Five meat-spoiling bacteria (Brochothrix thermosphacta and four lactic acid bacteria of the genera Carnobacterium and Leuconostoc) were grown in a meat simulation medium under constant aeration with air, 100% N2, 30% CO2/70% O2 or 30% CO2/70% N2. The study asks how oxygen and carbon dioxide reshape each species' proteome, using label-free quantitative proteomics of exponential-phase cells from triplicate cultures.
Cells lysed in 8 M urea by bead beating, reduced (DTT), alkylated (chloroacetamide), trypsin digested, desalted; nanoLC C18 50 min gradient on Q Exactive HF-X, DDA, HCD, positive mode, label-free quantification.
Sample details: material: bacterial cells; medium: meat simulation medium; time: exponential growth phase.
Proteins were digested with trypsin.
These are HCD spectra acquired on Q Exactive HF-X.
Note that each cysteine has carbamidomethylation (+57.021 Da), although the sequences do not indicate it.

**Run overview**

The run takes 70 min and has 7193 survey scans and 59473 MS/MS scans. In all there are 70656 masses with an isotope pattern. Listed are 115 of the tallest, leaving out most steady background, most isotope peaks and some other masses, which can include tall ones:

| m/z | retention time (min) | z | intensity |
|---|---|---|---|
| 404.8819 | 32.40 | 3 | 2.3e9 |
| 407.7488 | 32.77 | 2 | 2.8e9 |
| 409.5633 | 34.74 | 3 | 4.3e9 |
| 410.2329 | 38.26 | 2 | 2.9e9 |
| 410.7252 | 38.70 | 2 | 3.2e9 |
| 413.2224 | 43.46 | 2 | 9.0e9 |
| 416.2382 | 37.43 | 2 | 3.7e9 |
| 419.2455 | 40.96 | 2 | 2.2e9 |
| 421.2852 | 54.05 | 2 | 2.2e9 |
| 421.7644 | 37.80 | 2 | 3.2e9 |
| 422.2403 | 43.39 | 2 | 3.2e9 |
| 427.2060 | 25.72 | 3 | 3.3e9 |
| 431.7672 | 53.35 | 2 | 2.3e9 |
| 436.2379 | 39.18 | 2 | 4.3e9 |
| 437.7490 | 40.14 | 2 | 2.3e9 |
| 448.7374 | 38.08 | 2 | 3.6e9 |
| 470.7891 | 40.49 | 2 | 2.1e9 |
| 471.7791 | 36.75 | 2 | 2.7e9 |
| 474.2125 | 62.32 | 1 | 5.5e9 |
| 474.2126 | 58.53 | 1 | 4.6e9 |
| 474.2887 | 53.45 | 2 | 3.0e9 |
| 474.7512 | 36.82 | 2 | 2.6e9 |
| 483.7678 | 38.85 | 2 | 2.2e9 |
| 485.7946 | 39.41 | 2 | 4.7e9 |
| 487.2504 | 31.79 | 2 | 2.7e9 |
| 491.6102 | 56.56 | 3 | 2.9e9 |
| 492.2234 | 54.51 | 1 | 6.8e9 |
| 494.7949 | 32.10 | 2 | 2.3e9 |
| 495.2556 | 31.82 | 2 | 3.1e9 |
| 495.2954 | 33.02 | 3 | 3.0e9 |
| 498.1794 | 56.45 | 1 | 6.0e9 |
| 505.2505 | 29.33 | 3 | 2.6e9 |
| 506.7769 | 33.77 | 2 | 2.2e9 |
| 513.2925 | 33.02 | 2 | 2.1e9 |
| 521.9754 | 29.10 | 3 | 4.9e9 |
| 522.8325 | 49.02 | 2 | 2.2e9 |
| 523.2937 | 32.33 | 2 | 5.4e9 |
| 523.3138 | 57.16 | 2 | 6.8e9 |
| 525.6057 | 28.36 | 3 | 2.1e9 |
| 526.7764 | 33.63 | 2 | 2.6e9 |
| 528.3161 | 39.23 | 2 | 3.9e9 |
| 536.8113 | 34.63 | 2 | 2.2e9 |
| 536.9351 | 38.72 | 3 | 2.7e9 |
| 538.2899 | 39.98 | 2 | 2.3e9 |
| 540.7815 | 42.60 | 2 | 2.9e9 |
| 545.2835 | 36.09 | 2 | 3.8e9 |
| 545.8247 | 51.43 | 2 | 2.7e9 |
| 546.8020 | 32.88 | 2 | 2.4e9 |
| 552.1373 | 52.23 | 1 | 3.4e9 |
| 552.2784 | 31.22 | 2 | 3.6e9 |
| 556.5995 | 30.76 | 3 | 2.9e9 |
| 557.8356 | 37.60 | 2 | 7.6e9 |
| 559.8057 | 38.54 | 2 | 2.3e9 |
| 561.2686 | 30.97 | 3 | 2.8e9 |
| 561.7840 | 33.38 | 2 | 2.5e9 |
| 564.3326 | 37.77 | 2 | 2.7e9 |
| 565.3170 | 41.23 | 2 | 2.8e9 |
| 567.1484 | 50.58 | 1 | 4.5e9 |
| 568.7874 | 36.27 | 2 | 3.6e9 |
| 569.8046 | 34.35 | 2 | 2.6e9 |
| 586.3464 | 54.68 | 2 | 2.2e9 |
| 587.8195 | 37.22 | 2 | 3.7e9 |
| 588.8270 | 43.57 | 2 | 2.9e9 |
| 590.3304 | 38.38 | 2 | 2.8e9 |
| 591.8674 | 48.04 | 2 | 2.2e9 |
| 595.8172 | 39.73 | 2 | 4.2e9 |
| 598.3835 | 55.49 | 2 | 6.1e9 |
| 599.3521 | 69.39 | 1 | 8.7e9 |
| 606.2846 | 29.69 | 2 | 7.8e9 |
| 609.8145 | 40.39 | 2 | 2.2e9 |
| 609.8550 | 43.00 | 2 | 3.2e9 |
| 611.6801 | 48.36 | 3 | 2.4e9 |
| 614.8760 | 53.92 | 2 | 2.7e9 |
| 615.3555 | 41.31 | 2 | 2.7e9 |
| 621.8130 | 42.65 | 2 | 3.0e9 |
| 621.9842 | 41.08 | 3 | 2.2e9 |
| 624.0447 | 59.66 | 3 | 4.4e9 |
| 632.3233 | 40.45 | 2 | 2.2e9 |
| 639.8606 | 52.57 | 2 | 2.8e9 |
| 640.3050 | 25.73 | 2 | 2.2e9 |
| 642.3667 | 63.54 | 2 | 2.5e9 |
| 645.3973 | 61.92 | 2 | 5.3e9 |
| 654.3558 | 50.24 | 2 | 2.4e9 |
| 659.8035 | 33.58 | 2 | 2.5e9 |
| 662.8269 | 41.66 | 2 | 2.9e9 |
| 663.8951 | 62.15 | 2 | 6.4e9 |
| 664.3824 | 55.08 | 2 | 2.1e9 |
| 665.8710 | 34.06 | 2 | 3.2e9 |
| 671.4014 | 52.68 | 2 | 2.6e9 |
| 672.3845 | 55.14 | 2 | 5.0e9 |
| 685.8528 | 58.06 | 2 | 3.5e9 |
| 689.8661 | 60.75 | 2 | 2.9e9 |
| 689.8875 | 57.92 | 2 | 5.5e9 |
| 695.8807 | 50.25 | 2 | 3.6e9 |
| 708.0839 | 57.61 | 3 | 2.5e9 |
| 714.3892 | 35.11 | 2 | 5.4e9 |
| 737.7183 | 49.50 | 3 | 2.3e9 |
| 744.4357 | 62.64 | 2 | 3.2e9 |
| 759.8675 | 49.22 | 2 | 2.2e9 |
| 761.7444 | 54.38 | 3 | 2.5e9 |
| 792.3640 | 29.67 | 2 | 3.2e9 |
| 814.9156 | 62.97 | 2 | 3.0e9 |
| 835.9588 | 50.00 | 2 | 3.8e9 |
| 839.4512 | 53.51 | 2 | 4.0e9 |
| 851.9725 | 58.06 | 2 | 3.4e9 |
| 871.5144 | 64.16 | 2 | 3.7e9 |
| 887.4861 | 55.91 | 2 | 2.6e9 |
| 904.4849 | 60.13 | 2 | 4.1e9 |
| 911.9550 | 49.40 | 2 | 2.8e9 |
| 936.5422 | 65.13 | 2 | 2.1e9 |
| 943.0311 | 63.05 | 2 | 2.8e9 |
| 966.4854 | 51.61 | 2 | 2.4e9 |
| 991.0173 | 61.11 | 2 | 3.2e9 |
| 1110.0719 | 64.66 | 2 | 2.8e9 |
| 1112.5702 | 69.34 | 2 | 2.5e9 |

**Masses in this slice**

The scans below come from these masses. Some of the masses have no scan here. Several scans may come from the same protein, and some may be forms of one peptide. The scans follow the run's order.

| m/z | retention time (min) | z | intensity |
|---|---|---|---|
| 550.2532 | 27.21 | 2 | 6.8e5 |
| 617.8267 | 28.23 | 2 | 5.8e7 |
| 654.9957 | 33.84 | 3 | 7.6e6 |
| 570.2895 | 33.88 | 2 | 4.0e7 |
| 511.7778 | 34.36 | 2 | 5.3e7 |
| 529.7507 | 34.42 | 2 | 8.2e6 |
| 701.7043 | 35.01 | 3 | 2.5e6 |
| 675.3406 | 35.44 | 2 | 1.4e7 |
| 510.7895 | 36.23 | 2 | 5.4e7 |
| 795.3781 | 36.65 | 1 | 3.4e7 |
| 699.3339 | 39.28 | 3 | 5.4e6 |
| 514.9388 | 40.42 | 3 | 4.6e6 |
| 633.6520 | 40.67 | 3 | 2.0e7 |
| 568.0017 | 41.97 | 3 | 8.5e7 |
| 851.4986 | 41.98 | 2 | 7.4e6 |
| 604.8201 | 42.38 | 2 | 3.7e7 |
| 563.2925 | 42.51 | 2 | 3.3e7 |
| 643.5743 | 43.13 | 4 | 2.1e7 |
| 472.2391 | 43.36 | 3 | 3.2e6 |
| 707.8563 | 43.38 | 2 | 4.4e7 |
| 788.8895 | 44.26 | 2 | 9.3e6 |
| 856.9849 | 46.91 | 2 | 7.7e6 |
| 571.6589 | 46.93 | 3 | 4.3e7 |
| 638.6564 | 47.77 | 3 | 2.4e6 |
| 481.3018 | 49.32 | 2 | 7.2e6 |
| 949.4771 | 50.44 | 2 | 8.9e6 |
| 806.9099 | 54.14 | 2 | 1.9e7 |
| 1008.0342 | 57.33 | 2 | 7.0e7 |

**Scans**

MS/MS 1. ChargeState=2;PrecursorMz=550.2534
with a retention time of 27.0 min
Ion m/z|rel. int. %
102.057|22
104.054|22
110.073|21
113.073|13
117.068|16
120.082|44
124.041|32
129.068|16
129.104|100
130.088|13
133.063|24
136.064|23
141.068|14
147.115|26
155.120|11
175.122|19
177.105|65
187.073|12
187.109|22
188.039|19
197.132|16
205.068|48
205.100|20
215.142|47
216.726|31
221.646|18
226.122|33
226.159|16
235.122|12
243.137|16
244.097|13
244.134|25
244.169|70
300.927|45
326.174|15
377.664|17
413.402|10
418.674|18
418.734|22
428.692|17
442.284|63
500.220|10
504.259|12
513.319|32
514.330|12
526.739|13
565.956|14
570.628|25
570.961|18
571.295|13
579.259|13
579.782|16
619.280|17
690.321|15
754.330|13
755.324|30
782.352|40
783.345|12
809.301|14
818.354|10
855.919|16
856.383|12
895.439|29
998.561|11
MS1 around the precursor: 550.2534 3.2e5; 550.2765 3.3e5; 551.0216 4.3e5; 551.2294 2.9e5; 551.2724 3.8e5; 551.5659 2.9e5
Likeliest peptide: GM(+15.99)IYDSQNR
Confidence: probable
Assigned peaks: b2+ at 205.07, y6+ at 782.35, y7+ at 895.44, immonium M at 104.05, y1+ at 175.12, y5+ at 619.28, b2-CH4SO+ at 141.07, y4+ at 504.26

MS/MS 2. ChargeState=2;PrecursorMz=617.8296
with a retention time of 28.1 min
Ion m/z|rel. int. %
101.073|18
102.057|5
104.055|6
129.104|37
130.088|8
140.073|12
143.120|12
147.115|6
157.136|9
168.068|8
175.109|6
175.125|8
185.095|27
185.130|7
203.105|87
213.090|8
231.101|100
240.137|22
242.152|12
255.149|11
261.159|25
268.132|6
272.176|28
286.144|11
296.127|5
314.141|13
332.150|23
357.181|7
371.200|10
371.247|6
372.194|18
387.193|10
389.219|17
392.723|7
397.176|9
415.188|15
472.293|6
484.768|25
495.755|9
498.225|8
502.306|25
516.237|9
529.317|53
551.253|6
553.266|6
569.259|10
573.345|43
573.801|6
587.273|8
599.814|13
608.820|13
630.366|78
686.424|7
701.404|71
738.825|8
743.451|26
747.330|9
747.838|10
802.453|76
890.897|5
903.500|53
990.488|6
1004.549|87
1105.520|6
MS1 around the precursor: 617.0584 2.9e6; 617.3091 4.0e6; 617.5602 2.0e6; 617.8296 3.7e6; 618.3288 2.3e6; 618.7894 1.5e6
Likeliest peptide: TETTTATGTVPR
Confidence: probable
Assigned peaks: b2+ at 231.10, y10+ at 1004.55, a2+ at 203.11, y6+ at 630.37, y8+ at 802.45, y7+ at 701.40, y5+ at 529.32, y9+ at 903.50, y2+ at 272.18, b3+ at 332.15, b4-H2O+ at 415.19, b3-H2O+ at 314.14, parent-H2O++ at 608.82, y2-NH3+ at 255.15, b5-H2O+ at 516.24, b2-H2O+ at 213.09, b6-H2O+ at 587.27, y8-H2O++ at 392.72, y4+ at 472.29, y3+ at 371.25, immonium E at 102.06

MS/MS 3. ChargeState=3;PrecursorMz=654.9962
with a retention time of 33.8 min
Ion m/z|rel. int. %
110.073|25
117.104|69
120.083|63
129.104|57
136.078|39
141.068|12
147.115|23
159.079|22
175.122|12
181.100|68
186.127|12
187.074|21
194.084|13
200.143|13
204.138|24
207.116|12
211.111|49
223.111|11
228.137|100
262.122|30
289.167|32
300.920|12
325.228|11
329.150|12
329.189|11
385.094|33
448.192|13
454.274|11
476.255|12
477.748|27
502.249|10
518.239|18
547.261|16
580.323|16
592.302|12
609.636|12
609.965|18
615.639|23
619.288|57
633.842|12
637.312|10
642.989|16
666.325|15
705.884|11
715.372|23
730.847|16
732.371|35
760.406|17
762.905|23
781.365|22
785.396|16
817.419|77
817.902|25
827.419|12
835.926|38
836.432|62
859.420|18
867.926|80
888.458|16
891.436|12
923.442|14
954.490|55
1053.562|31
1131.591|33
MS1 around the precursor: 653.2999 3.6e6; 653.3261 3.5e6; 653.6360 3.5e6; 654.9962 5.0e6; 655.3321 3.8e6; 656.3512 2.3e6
Likeliest peptide: VQTGM(+15.99)YNVVHGGNLNGTGK picked at isotope +1
Confidence: confident
Assigned peaks: b2+ at 228.14, y17++ at 867.93, y17-CH4SO++ isotope at 836.43, y1-H2O+ at 129.10, y10+ at 954.49, b2-NH3+ at 211.11, immonium Y at 136.08, y17-CH4SO++ at 835.93, y11+ at 1053.56, y10++ at 477.75, immonium H at 110.07, y2+ at 204.14, y14++ at 715.37, y1+ at 147.12, y17-NH3++ at 859.42, y8+ at 760.41, y18-NH3++ at 923.44, a2+ at 200.14, y13++ at 633.84, y5+ at 476.26, y2-H2O+ at 186.13, b3+ at 329.19

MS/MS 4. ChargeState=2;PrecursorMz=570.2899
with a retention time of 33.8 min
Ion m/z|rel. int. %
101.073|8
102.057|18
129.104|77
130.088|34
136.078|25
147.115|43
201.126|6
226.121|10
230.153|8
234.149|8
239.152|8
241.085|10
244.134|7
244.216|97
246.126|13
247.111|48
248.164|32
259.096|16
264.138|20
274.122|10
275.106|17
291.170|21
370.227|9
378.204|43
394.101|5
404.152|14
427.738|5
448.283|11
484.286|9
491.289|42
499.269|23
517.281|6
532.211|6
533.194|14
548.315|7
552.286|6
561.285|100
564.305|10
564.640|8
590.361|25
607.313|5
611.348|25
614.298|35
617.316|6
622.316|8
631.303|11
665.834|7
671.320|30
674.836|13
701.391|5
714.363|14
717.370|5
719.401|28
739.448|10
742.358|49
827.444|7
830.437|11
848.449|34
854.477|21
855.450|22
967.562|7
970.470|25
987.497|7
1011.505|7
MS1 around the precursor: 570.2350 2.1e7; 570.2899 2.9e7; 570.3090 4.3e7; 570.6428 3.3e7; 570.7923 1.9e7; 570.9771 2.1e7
Likeliest peptide: QYEEVLSGSK
Confidence: confident
Assigned peaks: parent-H2O++ at 561.29, y1-H2O+ at 129.10, y1+ at 147.12, y4+ at 378.20, y5+ at 491.29, y8+ at 848.45, y1-NH3+ at 130.09, y7+ at 719.40, immonium Y at 136.08, y6+ at 590.36, y3+ at 291.17, a2+ at 264.14, immonium E at 102.06, b2-NH3+ at 275.11, int EE at 259.10, b4-NH3+ at 533.19, b3-NH3+ at 404.15, y8-H2O+ at 830.44, b2-H2O+ at 274.12, int EE-H2O at 241.09, a1+ at 101.07, y2+ at 234.15, y9+ at 1011.51, int LS at 201.13, b4-H2O+ at 532.21, y7-H2O+ at 701.39

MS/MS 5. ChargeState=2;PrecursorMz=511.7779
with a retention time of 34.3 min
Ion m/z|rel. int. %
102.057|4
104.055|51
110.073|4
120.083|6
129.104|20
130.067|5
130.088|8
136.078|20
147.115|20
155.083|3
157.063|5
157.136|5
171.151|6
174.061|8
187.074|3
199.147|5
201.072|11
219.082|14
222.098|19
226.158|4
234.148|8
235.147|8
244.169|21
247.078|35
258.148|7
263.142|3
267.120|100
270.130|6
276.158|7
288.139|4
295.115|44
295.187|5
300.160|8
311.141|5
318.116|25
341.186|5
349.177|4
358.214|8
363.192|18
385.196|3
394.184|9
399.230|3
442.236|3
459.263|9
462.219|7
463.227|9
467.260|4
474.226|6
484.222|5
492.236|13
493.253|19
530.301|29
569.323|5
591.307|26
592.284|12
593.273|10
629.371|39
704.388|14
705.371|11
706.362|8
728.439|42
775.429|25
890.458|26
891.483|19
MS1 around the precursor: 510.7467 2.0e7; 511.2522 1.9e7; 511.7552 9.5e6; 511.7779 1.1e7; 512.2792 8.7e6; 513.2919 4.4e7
Likeliest peptide: MYVVATNPK
Confidence: confident
Assigned peaks: a2+ at 267.12, immonium M at 104.06, b2+ at 295.12, y7+ at 728.44, y6+ at 629.37, y5+ at 530.30, y2+ at 244.17, immonium Y at 136.08, y1-H2O+ at 129.10, y1+ at 147.12, b4+ at 493.25, b3+ at 394.18, y4+ at 459.26, y1-NH3+ at 130.09, y3+ at 358.21, int YV-CO at 235.15, int VV-CO at 171.15, int VV at 199.15, y3-NH3+ at 341.19, y2-H2O+ at 226.16, y4-NH3+ at 442.24, int YV at 263.14
Another precursor seems to contribute: MDALVESEK, charge 2, m/z 511.25; its peaks: b2+ at 247.08, y2+ at 276.16, b3+ at 318.12, y3+ at 363.19, y4+ at 492.24, y5+ at 591.31, y6+ at 704.39, y7+ at 775.43, y8+ at 890.46

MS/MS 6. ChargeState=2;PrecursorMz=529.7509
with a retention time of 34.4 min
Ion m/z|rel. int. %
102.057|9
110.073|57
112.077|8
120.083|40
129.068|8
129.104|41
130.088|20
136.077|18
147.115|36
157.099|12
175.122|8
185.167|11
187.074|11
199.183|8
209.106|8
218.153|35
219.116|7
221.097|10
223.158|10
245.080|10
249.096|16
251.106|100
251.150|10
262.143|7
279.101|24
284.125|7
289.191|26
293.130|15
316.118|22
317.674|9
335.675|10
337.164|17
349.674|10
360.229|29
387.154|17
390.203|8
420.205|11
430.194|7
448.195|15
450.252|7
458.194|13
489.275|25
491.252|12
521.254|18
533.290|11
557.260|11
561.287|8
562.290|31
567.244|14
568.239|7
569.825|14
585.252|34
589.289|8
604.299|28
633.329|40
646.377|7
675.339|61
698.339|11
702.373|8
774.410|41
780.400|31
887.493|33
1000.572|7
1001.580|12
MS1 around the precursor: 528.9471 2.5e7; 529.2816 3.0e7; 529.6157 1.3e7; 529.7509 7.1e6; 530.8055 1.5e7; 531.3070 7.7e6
Likeliest peptide: DYFAATNEK
Confidence: confident
Assigned peaks: a2+ at 251.11, y1-H2O+ at 129.10, y6+ at 633.33, immonium F at 120.08, y1+ at 147.12, y5+ at 562.29, y7+ at 780.40, b2+ at 279.10, y1-NH3+ at 130.09, immonium Y at 136.08, y4+ at 491.25, immonium E at 102.06, y3+ at 390.20
Another precursor seems to contribute: M(+15.99)TAQHILVADEAAAK, charge 3, m/z 528.95; its peaks: y2+ at 218.15, b2+ at 249.10, y3+ at 289.19, y4+ at 360.23, b4+ at 448.20, y5+ at 489.28, b5+ at 585.25, y6+ at 604.30, y7+ at 675.34, b6+ at 698.34, y8+ at 774.41, y9+ at 887.49

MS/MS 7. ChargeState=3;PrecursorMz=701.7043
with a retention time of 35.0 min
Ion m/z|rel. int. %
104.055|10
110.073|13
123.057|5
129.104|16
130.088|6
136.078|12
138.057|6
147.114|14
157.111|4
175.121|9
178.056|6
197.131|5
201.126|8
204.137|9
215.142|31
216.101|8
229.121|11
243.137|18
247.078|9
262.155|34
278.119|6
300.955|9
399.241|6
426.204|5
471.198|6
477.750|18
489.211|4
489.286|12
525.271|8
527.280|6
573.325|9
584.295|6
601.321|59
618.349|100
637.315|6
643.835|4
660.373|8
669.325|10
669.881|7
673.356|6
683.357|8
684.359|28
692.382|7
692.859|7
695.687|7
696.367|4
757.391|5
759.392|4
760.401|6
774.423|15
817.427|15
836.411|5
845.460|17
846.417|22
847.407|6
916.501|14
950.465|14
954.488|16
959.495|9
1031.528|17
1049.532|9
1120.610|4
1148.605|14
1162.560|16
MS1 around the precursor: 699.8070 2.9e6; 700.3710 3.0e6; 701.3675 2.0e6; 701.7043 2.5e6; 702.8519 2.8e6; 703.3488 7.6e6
Likeliest peptide: RVQTGMYNVVHGGNLNGTGK picked at isotope +1
Confidence: probable
Assigned peaks: y10++ at 477.75, b9-H2O+ at 1031.53, y10+ at 954.49, y1-H2O+ at 129.10, y9+ at 817.43, y1+ at 147.11, b8+ at 950.47, b10+ at 1148.61, immonium H at 110.07, immonium Y at 136.08, immonium M at 104.06, b9+ at 1049.53, y2+ at 204.14, b9++ at 525.27, int GTG at 216.10, parent-NH3+++ at 695.69, b6+ at 673.36, y11++ at 527.28, y8+ at 760.40, y1-NH3+ at 130.09, b7+ at 836.41, b14++ at 757.39, a10+ at 1120.61

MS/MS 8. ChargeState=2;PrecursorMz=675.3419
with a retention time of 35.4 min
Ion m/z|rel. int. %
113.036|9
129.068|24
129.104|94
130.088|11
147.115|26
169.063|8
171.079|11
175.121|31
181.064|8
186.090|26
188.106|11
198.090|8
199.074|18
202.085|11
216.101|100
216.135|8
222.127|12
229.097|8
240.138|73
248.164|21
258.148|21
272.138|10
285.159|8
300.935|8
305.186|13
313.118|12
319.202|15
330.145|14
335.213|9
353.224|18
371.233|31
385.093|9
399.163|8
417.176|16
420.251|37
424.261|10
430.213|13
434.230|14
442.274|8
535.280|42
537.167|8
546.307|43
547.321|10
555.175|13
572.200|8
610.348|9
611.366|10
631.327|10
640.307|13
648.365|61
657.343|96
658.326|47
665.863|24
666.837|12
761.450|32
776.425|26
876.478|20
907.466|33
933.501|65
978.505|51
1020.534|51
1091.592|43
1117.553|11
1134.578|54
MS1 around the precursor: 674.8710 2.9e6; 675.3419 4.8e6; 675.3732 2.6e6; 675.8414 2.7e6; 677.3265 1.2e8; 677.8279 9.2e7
Likeliest peptide: TNNSGDIIDTATK
Confidence: confident
Assigned peaks: b2+ at 216.10, y1-H2O+ at 129.10, y9+ at 933.50, y6+ at 648.37, y11+ at 1134.58, y10+ at 1020.53, y5+ at 535.28, y4+ at 420.25, y7+ at 761.45, y1+ at 147.12, y2+ at 248.16, y8+ at 876.48, b2-NH3+ at 199.07, b4+ at 417.18, y3+ at 319.20, b3+ at 330.15, b3-NH3+ at 313.12, y11-NH3+ at 1117.55, a2+ at 188.11, int NS at 202.09, y1-NH3+ at 130.09, b6-NH3+ at 572.20, b2-H2O+ at 198.09, b4-H2O+ at 399.16, int NN at 229.10

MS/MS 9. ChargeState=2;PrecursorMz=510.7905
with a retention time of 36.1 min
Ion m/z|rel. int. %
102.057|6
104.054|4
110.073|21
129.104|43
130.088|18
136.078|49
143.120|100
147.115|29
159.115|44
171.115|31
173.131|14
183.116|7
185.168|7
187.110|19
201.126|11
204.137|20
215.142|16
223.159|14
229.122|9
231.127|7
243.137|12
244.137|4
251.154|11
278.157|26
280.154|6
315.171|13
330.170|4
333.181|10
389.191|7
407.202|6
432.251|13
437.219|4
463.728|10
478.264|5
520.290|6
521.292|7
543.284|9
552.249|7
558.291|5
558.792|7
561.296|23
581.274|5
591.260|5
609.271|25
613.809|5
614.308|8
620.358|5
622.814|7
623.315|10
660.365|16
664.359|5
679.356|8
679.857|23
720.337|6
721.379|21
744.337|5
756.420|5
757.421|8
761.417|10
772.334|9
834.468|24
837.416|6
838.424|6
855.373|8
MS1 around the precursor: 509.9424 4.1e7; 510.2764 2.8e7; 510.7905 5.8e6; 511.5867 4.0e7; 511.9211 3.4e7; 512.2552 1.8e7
Likeliest peptide: SVLGSVTTEK
Confidence: probable
Assigned peaks: a2+ at 159.12, y1-H2O+ at 129.10, y1+ at 147.12, y8+ at 834.47, y7+ at 721.38, b2+ at 187.11, y1-NH3+ at 130.09, immonium E at 102.06, y6+ at 664.36
Another precursor seems to contribute: HIGEDGYTVEVEGK, charge 3, m/z 511.59; its peaks: y2+ at 204.14, b2+ at 251.15, y3+ at 333.18, y4+ at 432.25, b4+ at 437.22, b5+ at 552.25, y5+ at 561.30, b6+ at 609.27, y6+ at 660.37, y7+ at 761.42, b7+ at 772.33

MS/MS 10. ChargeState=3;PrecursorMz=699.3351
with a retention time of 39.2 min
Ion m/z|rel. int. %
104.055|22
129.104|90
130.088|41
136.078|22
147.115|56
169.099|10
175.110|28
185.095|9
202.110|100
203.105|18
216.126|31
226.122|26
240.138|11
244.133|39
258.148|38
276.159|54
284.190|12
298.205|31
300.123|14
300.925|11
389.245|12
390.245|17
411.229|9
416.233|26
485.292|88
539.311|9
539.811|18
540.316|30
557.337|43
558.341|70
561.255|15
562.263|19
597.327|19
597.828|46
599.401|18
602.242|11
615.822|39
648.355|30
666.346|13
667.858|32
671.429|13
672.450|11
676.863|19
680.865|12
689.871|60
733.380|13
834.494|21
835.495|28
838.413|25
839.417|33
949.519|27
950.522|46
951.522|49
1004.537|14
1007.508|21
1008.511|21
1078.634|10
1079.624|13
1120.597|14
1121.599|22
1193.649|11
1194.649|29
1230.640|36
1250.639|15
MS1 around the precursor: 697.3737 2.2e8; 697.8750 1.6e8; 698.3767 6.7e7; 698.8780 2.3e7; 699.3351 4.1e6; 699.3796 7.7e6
Likeliest peptide: MGGQNNYTPEGTLDIDKDK
Confidence: probable
Assigned peaks: y1-H2O+ at 129.10, y1+ at 147.12, y1-NH3+ at 130.09, y11++ at 615.82, y2-H2O+ at 244.13, y11+ at 1230.64, immonium Y at 136.08, immonium M at 104.06, y9+ at 1004.54, y6+ at 733.38, y12++ at 666.35, b6+ at 602.24

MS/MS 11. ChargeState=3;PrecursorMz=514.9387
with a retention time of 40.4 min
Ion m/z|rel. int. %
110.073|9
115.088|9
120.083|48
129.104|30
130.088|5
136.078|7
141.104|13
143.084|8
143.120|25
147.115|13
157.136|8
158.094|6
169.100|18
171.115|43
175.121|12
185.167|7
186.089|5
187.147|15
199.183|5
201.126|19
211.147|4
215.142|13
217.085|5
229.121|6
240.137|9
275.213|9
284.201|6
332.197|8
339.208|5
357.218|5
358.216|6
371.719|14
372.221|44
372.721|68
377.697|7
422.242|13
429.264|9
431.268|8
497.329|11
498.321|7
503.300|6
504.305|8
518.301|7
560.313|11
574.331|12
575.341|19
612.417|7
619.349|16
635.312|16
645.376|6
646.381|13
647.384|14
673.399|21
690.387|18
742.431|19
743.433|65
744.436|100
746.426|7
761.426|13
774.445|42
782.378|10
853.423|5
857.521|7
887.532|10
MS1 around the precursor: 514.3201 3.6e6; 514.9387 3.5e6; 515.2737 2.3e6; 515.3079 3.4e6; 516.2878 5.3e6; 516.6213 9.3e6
Likeliest peptide: DLKDYFAATNEKK
Confidence: confident
Assigned peaks: immonium F at 120.08, y1-H2O+ at 129.10, a2+ at 201.13, y6+ at 690.39, y5+ at 619.35, b5+ at 635.31, y7+ at 761.43, y1+ at 147.12, b6+ at 782.38, y2+ at 275.21, immonium Y at 136.08, y4+ at 518.30, b2+ at 229.12, y1-NH3+ at 130.09, b3+ at 357.22, b7+ at 853.42, b3-H2O+ at 339.21

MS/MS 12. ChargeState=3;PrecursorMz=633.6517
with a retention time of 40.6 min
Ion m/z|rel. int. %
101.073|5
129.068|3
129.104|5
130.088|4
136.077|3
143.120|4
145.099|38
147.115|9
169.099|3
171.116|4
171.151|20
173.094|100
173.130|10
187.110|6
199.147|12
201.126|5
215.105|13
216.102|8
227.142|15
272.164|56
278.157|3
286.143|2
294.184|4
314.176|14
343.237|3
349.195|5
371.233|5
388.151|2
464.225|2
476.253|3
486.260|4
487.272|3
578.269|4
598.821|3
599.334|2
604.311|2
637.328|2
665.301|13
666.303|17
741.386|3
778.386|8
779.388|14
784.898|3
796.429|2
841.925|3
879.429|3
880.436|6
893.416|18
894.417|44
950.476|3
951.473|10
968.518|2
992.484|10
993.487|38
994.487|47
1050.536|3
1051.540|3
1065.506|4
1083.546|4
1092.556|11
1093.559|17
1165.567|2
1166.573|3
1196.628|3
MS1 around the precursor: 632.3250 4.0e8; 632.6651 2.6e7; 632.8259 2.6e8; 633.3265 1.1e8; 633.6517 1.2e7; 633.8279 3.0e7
Likeliest peptide: TNNSGDIIDTATKYEGAK picked at isotope +1
Confidence: probable
Assigned peaks: y1+ at 147.12, b2+ at 216.10, y1-H2O+ at 129.10, y2-NH3+ at 201.13, y10+ at 1083.55, y1-NH3+ at 130.09, immonium Y at 136.08, y14++ at 741.39, y15++ at 784.90, y9-NH3++ at 476.25, y11++ at 598.82, y11+ at 1196.63, y16++ at 841.93, y9+ at 968.52, y7+ at 796.43

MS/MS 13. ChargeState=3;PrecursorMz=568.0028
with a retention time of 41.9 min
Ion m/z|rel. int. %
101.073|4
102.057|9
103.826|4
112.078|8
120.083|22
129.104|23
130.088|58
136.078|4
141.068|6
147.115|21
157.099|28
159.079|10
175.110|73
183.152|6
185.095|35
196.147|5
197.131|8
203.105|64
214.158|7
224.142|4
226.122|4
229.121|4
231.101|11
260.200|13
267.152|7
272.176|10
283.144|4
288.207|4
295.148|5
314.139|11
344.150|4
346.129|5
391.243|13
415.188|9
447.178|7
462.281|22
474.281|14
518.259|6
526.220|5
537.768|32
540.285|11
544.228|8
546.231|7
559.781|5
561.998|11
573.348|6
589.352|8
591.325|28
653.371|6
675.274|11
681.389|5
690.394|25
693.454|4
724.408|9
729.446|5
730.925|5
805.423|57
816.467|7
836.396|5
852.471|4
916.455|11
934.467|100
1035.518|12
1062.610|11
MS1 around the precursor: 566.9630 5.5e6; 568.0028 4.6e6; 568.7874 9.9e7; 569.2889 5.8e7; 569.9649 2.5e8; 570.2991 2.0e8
Likeliest peptide: QLVGNKPLQAITYTR
Confidence: probable
Assigned peaks: y9+ at 1062.61, y4+ at 540.29, parent-H2O+++ at 562.00, y6+ at 724.41, a2+ at 214.16, y5+ at 653.37, b11-NH3++ at 573.35, y13++ at 730.93, y12++ at 681.39, immonium Y at 136.08, a1+ at 101.07, b2-H2O+ at 224.14, y7+ at 852.47
Another precursor seems to contribute: TTEDVEAMIK, charge 2, m/z 568.79; its peaks: y1+ at 147.12, b2+ at 203.11, y2+ at 260.20, y3+ at 391.24, b4+ at 447.18, y4+ at 462.28, y5+ at 591.33, y6+ at 690.39, y7+ at 805.42, y8+ at 934.47, y9+ at 1035.52

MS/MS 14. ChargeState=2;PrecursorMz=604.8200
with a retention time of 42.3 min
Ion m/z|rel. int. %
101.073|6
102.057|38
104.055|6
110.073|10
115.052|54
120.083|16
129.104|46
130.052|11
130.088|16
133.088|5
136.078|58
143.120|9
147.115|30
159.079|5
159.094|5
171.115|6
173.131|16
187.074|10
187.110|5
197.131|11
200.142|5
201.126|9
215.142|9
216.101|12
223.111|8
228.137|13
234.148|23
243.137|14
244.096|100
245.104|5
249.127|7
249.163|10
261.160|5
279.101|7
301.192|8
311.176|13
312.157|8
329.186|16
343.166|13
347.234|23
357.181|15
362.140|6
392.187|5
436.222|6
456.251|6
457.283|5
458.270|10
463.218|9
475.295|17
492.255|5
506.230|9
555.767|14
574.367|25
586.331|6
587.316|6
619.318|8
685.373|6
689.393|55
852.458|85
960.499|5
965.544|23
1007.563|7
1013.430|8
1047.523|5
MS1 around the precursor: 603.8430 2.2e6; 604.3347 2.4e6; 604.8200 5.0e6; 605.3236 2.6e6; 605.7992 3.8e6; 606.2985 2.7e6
Likeliest peptide: GGELYDVQLSK
Confidence: confident
Assigned peaks: b3+ at 244.10, y7+ at 852.46, immonium Y at 136.08, y6+ at 689.39, b2+ at 115.05, y1-H2O+ at 129.10, immonium E at 102.06, y1+ at 147.12, y5+ at 574.37, y8+ at 965.54, y3+ at 347.23, y2+ at 234.15, y4+ at 475.30, int LS-CO at 173.13, y1-NH3+ at 130.09, a4+ at 329.19, b4+ at 357.18, int EL at 243.14, int VQ at 228.14, int DVQ at 343.17, a3+ at 216.10, y4-NH3+ at 458.27, int GE at 187.07, int EL-CO at 215.14, int LS at 201.13, int YDVQ at 506.23, int YD at 279.10, int DVQL at 456.25, immonium Q at 101.07, y4-H2O+ at 457.28, int LYD at 392.19, int VQ-CO at 200.14, int GE-CO at 159.08

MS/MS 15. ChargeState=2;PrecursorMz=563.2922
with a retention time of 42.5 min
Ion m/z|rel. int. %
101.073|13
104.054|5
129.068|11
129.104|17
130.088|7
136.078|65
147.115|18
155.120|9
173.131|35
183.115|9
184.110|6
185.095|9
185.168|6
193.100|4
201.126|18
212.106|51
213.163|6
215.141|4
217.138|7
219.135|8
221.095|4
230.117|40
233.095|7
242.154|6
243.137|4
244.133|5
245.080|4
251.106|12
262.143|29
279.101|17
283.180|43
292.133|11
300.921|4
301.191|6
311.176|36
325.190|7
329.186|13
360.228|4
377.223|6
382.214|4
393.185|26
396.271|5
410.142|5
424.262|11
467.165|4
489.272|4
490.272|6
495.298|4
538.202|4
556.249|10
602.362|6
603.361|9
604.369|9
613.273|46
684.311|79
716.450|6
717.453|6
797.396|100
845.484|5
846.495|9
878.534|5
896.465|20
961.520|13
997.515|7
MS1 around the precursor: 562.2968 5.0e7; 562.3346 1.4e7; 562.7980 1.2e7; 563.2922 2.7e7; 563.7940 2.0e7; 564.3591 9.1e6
Likeliest peptide: GATVLAGYMDK
Confidence: confident
Assigned peaks: y7+ at 797.40, y6+ at 684.31, immonium Y at 136.08, b3-H2O+ at 212.11, y5+ at 613.27, b3+ at 230.12, b4-H2O+ at 311.18, int TV-CO at 173.13, y2+ at 262.14, y3+ at 393.19, y8+ at 896.47, int TV at 201.13, y1+ at 147.12, y1-H2O+ at 129.10, a2+ at 101.07, b4+ at 329.19, int AGY at 292.13, b5-H2O+ at 424.26, b2+ at 129.07, y4+ at 556.25, int TV-H2O at 183.12, y9+ at 997.52, y1-NH3+ at 130.09, int VL-CO at 185.17, a4+ at 301.19, int VL at 213.16, int LAG at 242.15, int YMD at 410.14, immonium M at 104.05, y2-H2O+ at 244.13, int GY at 221.10, int GYMD at 467.17, b6-H2O+ at 495.30, int GY-CO at 193.10

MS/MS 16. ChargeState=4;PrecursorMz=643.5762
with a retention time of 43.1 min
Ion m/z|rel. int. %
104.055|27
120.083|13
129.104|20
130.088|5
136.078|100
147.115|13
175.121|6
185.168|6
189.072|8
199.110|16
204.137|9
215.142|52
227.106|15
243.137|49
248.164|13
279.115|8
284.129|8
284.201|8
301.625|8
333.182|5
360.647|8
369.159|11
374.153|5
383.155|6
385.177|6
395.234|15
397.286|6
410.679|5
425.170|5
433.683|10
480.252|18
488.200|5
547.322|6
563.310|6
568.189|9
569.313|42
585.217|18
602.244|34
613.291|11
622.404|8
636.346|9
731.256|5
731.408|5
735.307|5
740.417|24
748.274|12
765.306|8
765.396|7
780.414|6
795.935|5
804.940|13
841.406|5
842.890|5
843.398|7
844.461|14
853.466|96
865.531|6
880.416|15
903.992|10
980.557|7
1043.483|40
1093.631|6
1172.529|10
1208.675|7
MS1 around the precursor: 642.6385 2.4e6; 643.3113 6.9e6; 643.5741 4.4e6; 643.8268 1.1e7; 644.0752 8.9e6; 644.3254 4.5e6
Against scan 10, the neutral mass is about 475.29 Da heavier. Recurring here: that scan's b6+ and y1+. Shifted by that mass, divided by the ion's charge: that scan's y6+ to 1208.68 (y10+ here), y11++ to 853.47 (y15++ here), y12++ to 903.99 (y16++ here).
Likeliest peptide: MGGQNNYTPEGTLDIDKDKVFTK
Confidence: confident
Assigned peaks: immonium Y at 136.08, y15++ at 853.47, int TL at 215.14, y15+++ at 569.31, b6+ at 602.24, immonium M at 104.06, y13++ at 740.42, y1-H2O+ at 129.10, b6-NH3+ at 585.22, int TP at 199.11, int PE at 227.11, y3+ at 395.23, y15-H2O++ at 844.46, y1+ at 147.12, immonium F at 120.08, y14++ at 804.94, y2+ at 248.16, b7-NH3+ at 748.27, int PEGTLD at 613.29, y16++ at 903.99, b2+ at 189.07, y5+ at 622.40, int PEG at 284.13, b7+ at 765.31, y10+ at 1208.68, y8+ at 980.56, y7+ at 865.53, int TPEG at 385.18, y9+ at 1093.63, y9++ at 547.32, b5+ at 488.20, y14-H2O++ at 795.94, b4+ at 374.15, y13-H2O++ at 731.41, y1-NH3+ at 130.09

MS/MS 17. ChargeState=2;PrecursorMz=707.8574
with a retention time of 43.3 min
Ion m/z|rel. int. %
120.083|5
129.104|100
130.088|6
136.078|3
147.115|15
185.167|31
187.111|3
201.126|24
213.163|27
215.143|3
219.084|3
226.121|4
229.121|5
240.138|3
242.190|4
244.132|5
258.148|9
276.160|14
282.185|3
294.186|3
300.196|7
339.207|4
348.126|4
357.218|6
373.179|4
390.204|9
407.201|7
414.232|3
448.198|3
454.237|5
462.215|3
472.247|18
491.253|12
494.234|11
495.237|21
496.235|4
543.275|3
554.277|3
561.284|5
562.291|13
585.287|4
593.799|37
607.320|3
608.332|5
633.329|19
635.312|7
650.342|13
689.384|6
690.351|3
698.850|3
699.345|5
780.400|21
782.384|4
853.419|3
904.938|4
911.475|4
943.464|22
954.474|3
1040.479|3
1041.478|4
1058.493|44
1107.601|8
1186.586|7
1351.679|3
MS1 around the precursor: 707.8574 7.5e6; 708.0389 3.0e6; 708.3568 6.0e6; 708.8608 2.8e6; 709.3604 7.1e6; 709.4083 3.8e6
Compared with scan 11, this peptide measures about 128.09 Da lighter. The peaks in common include that scan's b2+, b3+, b5+, b6+, b7+ and y1+. Shifted by that mass: scan 11's y4+ to 390.20 (y3+ here), y5+ to 491.25 (y4+ here), y6+ to 562.29 (y5+ here), y7+ to 633.33 (y6+ here).
Likeliest peptide: DLKDYFAATNEK
Confidence: confident
Assigned peaks: y1-H2O+ at 129.10, y9+ at 1058.49, y10++ at 593.80, a2+ at 201.13, y8+ at 943.46, y7+ at 780.40, y6+ at 633.33, b4+ at 472.25, y1+ at 147.12, y2+ at 276.16, y11++ at 650.34, y5+ at 562.29, y4+ at 491.25, y2-H2O+ at 258.15, y3+ at 390.20, y10+ at 1186.59, int KDY at 407.20, b5+ at 635.31, b3+ at 357.22, y1-NH3+ at 130.09, parent-NH3++ at 699.35, b2+ at 229.12, immonium F at 120.08, int KD at 244.13, b4-H2O+ at 454.24, y10-NH3++ at 585.29, int LK at 242.19, b3-H2O+ at 339.21, b6+ at 782.38, y3-NH3+ at 373.18, y9-H2O+ isotope at 1041.48, y9-H2O+ at 1040.48, a5+ at 607.32, parent-H2O++ at 698.85, immonium Y at 136.08, b7+ at 853.42

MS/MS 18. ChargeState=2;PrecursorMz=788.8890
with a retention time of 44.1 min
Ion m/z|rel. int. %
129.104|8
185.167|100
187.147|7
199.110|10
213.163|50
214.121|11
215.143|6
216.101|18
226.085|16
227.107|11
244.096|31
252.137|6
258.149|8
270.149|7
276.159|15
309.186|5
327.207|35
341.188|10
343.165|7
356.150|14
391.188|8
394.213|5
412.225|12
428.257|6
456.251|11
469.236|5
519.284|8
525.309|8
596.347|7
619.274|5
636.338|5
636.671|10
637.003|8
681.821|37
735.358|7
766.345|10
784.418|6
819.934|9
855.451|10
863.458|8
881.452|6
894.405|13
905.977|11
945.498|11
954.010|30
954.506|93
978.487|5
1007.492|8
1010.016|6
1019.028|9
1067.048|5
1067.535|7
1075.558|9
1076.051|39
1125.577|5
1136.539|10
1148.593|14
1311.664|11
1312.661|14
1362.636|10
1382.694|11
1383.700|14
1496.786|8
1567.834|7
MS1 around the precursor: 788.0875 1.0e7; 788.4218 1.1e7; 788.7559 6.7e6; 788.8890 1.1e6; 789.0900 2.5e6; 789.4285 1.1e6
Likeliest peptide: ITPEEIQFDEAER
Confidence: probable
Assigned peaks: y11++ at 681.82, y7+ at 894.41, y6+ at 766.35, y11+ at 1362.64, y9+ at 1136.54, y8+ at 1007.49, a2+ at 187.15, b2+ at 215.14, y5+ at 619.27
Another precursor seems to contribute: IVNEPTAAALAYGLDKTDKDEK, charge 3, m/z 788.09; its peaks: b2+ at 213.16, y2+ at 276.16, b3+ at 327.21, y3+ at 391.19, b4+ at 456.25, y4+ at 519.28, y6+ at 735.36, y7+ at 863.46, y8+ at 978.49, y10+ at 1148.59, y11+ at 1311.66, y12+ at 1382.69

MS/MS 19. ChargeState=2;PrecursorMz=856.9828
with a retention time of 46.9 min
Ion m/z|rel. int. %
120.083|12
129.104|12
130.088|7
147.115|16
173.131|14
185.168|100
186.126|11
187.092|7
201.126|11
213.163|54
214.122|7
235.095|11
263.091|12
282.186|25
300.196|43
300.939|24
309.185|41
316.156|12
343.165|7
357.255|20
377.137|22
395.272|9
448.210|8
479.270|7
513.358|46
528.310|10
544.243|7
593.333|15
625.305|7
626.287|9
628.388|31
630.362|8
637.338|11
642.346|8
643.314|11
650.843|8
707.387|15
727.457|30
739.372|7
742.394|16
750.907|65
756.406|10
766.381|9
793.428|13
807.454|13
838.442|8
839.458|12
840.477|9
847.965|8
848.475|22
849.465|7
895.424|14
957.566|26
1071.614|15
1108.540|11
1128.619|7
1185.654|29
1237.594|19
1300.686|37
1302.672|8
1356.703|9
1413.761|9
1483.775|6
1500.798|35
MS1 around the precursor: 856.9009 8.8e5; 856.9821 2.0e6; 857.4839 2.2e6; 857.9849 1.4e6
Likeliest peptide: VISLDNNVMVDRPLK
Confidence: confident
Assigned peaks: a2+ at 185.17, y13++ at 750.91, b2+ at 213.16, y4+ at 513.36, b3+ at 300.20, y11+ at 1300.69, y13+ at 1500.80, y5+ at 628.39, y6+ at 727.46, y10+ at 1185.65, y8+ at 957.57, b3-H2O+ at 282.19, parent-NH3++ at 848.48, y3+ at 357.26, y13-NH3++ at 742.39, y1+ at 147.12, y10++ at 593.33, y12++ at 707.39, y9+ at 1071.61, int IS-CO at 173.13, y14++ at 807.45, int SLD at 316.16, y1-H2O+ at 129.10, int NV-CO at 186.13, int IS at 201.13, b5+ at 528.31, b7+ at 756.41, b12+ at 1356.70, y7-H2O+ at 840.48, y12+ at 1413.76, b4-H2O+ at 395.27, y11++ at 650.84, b6+ at 642.35, b8-NH3+ at 838.44, int NV at 214.12, b7-NH3+ at 739.37, y1-NH3+ at 130.09, int LDN at 343.17, y13-NH3+ at 1483.78
Another precursor seems to contribute: MMNVENVEEGTANFK, charge 2, m/z 856.90; its peaks: b2+ at 263.09, b3+ at 377.14, y4+ at 479.27, y6+ at 637.34, y7+ at 766.38, y8+ at 895.42, y10+ at 1108.54, y11+ at 1237.59

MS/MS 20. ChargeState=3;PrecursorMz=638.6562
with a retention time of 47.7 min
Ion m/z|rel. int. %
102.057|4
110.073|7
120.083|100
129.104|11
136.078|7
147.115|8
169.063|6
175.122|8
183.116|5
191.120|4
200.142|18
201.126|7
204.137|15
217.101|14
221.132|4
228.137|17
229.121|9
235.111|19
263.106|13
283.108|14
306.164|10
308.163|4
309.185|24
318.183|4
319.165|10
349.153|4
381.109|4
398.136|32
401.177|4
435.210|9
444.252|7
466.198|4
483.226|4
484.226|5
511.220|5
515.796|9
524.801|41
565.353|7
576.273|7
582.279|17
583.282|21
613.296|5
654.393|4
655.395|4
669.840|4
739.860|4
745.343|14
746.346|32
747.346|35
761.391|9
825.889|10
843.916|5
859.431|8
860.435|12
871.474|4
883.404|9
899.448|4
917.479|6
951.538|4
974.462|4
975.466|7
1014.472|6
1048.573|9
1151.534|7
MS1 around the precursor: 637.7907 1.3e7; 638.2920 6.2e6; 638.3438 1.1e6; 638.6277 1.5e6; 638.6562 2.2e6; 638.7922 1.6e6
Likeliest peptide: NLANYITM(+15.99)DTSELKER
Confidence: probable
Assigned peaks: a2+ at 200.14, b2+ at 228.14, y1+ at 175.12, immonium Y at 136.08, y14++ at 843.92, y10++ at 613.30, y11++ at 669.84, immonium E at 102.06

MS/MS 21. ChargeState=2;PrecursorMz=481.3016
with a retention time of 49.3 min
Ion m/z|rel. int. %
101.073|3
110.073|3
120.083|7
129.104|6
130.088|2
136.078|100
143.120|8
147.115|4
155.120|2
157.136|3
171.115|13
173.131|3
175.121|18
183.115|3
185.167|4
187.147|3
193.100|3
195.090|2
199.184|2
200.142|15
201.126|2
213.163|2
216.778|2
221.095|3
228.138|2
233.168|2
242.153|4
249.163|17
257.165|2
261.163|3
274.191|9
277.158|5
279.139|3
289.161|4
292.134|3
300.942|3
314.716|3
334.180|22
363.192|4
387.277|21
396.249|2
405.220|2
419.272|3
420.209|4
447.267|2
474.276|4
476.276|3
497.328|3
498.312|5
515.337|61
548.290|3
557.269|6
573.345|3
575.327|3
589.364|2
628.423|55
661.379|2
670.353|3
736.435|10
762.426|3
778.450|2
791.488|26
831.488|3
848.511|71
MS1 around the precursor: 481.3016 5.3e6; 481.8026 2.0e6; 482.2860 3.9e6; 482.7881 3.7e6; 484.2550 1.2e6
Likeliest peptide: LGYLQIVR
Confidence: confident
Assigned peaks: immonium Y at 136.08, y7+ at 848.51, y4+ at 515.34, y5+ at 628.42, y6+ at 791.49, b3+ at 334.18, y3+ at 387.28, y1+ at 175.12, int YL-CO at 249.16, b2+ at 171.12, y2+ at 274.19, a2+ at 143.12, y4-NH3+ at 498.31, int YL at 277.16, int LQ at 242.15, int IV-CO at 185.17, y4-H2O+ at 497.33, a4+ at 419.27, int GY-CO at 193.10, immonium Q at 101.07, y5++ at 314.72, b5+ at 575.33, y7-NH3+ at 831.49, int GY at 221.10, y2-NH3+ at 257.17, int YLQ at 405.22, y6++ at 396.25, int IV at 213.16, b4+ at 447.27
Another precursor seems to contribute: NIFIISEK, charge 2, m/z 482.29; its peaks: y1+ at 147.12, b2+ at 228.14, y3+ at 363.19, y4+ at 476.28, y5+ at 589.36, y6+ at 736.44

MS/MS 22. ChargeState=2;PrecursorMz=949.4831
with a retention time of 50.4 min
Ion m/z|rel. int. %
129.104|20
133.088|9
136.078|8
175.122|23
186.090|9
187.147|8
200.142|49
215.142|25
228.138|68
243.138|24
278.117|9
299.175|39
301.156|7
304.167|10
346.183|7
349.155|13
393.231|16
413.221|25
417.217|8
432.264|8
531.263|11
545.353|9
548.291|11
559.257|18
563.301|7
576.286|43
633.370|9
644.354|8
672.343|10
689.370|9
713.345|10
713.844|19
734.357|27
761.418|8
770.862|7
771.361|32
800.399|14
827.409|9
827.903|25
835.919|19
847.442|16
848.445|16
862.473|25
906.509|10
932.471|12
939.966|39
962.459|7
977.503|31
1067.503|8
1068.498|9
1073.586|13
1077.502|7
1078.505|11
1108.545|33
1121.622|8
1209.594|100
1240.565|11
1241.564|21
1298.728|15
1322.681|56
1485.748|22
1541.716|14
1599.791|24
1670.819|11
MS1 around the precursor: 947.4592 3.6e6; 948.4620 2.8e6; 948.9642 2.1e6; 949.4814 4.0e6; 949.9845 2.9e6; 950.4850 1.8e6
Against scan 20, the neutral mass is about 16.00 Da lighter. Recurring here: scan 20's b2+ and y1+. Moved by the same mass, divided by the ion's charge: that scan's y14++ to 835.92.
Likeliest peptide: NLANYITMDTSELKER
Confidence: confident
Assigned peaks: y10+ at 1209.59, b2+ at 228.14, y11+ at 1322.68, a2+ at 200.14, b5+ at 576.29, b3+ at 299.18, y9+ at 1108.55, y8+ at 977.50, b4+ at 413.22, y7+ at 862.47, int IT at 215.14, int EL at 243.14, y13+ at 1599.79, y1+ at 175.12, y12+ at 1485.75, y14++ at 835.92, b5-NH3+ at 559.26, y13++ at 800.40, int ANY at 349.16, a5+ at 548.29, y14+ at 1670.82, b6-NH3+ at 672.34, y2+ at 304.17, y4+ at 545.35, b6+ at 689.37, int AN at 186.09, y14-NH3++ at 827.41, int NY at 278.12, y3+ at 432.26, immonium Y at 136.08, int IT-CO at 187.15, int ITM at 346.18

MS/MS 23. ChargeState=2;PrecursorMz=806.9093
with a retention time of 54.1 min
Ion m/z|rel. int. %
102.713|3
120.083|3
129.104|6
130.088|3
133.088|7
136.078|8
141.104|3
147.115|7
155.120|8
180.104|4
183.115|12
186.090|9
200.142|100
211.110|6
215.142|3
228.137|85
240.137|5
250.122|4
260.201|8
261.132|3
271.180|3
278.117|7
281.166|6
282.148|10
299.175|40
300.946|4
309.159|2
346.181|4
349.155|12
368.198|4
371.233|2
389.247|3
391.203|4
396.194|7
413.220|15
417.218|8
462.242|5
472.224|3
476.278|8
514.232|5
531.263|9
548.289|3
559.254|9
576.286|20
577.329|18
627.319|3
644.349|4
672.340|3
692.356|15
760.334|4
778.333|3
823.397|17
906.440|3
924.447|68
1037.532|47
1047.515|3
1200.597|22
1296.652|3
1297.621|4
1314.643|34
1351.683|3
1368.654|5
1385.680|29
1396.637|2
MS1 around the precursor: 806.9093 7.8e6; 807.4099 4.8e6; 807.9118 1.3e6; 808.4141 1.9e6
Against scan 22, the neutral mass is about 285.15 Da lighter. Shared peaks include scan 22's b2+, b3+, b4+ and b5+. Moved by the same mass: that scan's y3+ to 147.12 (y1+ here), y4+ to 260.20 (y2+ here), y7+ to 577.33 (y5+ here), y8+ to 692.36 (y6+ here), y9+ to 823.40 (y7+ here).
Likeliest peptide: NLANYITMDTSELK
Confidence: confident
Assigned peaks: a2+ at 200.14, b2+ at 228.14, y8+ at 924.45, y9+ at 1037.53, b3+ at 299.18, y11+ at 1314.64, y12+ at 1385.68, y10+ at 1200.60, b5+ at 576.29, y5+ at 577.33, y7+ at 823.40, y6+ at 692.36, b4+ at 413.22, int ANY at 349.16, b3-NH3+ at 282.15, b5-NH3+ at 559.25, int AN at 186.09, y2+ at 260.20, immonium Y at 136.08, y4+ at 476.28, b4-NH3+ at 396.19, y1+ at 147.12, int NY at 278.12, b3-H2O+ at 281.17, y1-H2O+ at 129.10, b2-NH3+ at 211.11, y12-NH3+ at 1368.65, int LANY at 462.24, y11-NH3+ at 1297.62, int NYI at 391.20, int NY-CO at 250.12, int IT at 215.14, a5+ at 548.29, y8-H2O+ at 906.44, y3+ at 389.25, y1-NH3+ at 130.09, b6-NH3+ at 672.34, a3+ at 271.18, y3-H2O+ at 371.23

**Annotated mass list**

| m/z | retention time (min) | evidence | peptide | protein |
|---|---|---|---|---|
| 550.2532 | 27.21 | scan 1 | GM(+15.99)IYDSQNR | Penicillin-binding protein (A0A7Z8CXM4) |
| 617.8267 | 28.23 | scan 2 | TETTTATGTVPR | Penicillin-binding protein (A0A7Z8CXM4) |
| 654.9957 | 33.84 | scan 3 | VQTGM(+15.99)YNVVHGGNLNGTGK picked at isotope +1 | Penicillin-binding protein (A0A7Z8CXM4) |
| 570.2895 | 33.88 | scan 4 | QYEEVLSGSK | Penicillin-binding protein (A0A7Z8CXM4) |
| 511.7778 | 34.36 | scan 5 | MYVVATNPK | Penicillin-binding protein (A0A7Z8CXM4) |
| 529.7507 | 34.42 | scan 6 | DYFAATNEK | Penicillin-binding protein (A0A7Z8CXM4) |
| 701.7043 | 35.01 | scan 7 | RVQTGMYNVVHGGNLNGTGK picked at isotope +1 | Penicillin-binding protein (A0A7Z8CXM4) |
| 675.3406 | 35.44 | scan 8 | TNNSGDIIDTATK | Penicillin-binding protein (A0A7Z8CXM4) |
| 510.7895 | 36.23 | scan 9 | SVLGSVTTEK | Penicillin-binding protein (A0A7Z8CXM4) |
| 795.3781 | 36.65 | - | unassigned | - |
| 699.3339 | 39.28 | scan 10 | MGGQNNYTPEGTLDIDKDK | Penicillin-binding protein (A0A7Z8CXM4) |
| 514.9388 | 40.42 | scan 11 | DLKDYFAATNEKK | Penicillin-binding protein (A0A7Z8CXM4) |
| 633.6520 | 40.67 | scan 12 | TNNSGDIIDTATKYEGAK picked at isotope +1 | Penicillin-binding protein (A0A7Z8CXM4) |
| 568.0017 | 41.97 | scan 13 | QLVGNKPLQAITYTR | Penicillin-binding protein (A0A7Z8CXM4) |
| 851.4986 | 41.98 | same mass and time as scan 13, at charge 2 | QLVGNKPLQAITYTR | Penicillin-binding protein (A0A7Z8CXM4) |
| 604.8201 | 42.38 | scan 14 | GGELYDVQLSK | Penicillin-binding protein (A0A7Z8CXM4) |
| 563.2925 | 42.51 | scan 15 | GATVLAGYMDK | Penicillin-binding protein (A0A7Z8CXM4) |
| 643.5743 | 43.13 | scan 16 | MGGQNNYTPEGTLDIDKDKVFTK | Penicillin-binding protein (A0A7Z8CXM4) |
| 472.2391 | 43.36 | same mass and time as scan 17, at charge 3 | DLKDYFAATNEK | Penicillin-binding protein (A0A7Z8CXM4) |
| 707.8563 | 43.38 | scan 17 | DLKDYFAATNEK | Penicillin-binding protein (A0A7Z8CXM4) |
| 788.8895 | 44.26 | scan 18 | ITPEEIQFDEAER | Penicillin-binding protein (A0A7Z8CXM4) |
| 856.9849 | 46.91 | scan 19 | VISLDNNVMVDRPLK | Penicillin-binding protein (A0A7Z8CXM4) |
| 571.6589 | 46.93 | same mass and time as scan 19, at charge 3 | VISLDNNVMVDRPLK | Penicillin-binding protein (A0A7Z8CXM4) |
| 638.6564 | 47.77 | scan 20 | NLANYITM(+15.99)DTSELKER | Penicillin-binding protein (A0A7Z8CXM4) |
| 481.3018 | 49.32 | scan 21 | LGYLQIVR | Penicillin-binding protein (A0A7Z8CXM4) |
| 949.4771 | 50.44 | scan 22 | NLANYITMDTSELKER | Penicillin-binding protein (A0A7Z8CXM4) |
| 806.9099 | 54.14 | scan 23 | NLANYITMDTSELK | Penicillin-binding protein (A0A7Z8CXM4) |
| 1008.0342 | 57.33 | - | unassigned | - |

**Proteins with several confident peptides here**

- Scans 1, 2, 3, 4, 5, 6, 7, 8, 9, 10, 11, 12, 13, 14, 15, 16, 17, 18, 19, 20, 21, 22 and 23: 22 peptides of Penicillin-binding protein (CKN69_12300, A0A7Z8CXM4). These scans cover residues 33-40, 51-86, 101-129, 143-166, 227-236, 266-275, 282-299, 334-342, 381-406, 446-468 and 574-593 of its 676 residues.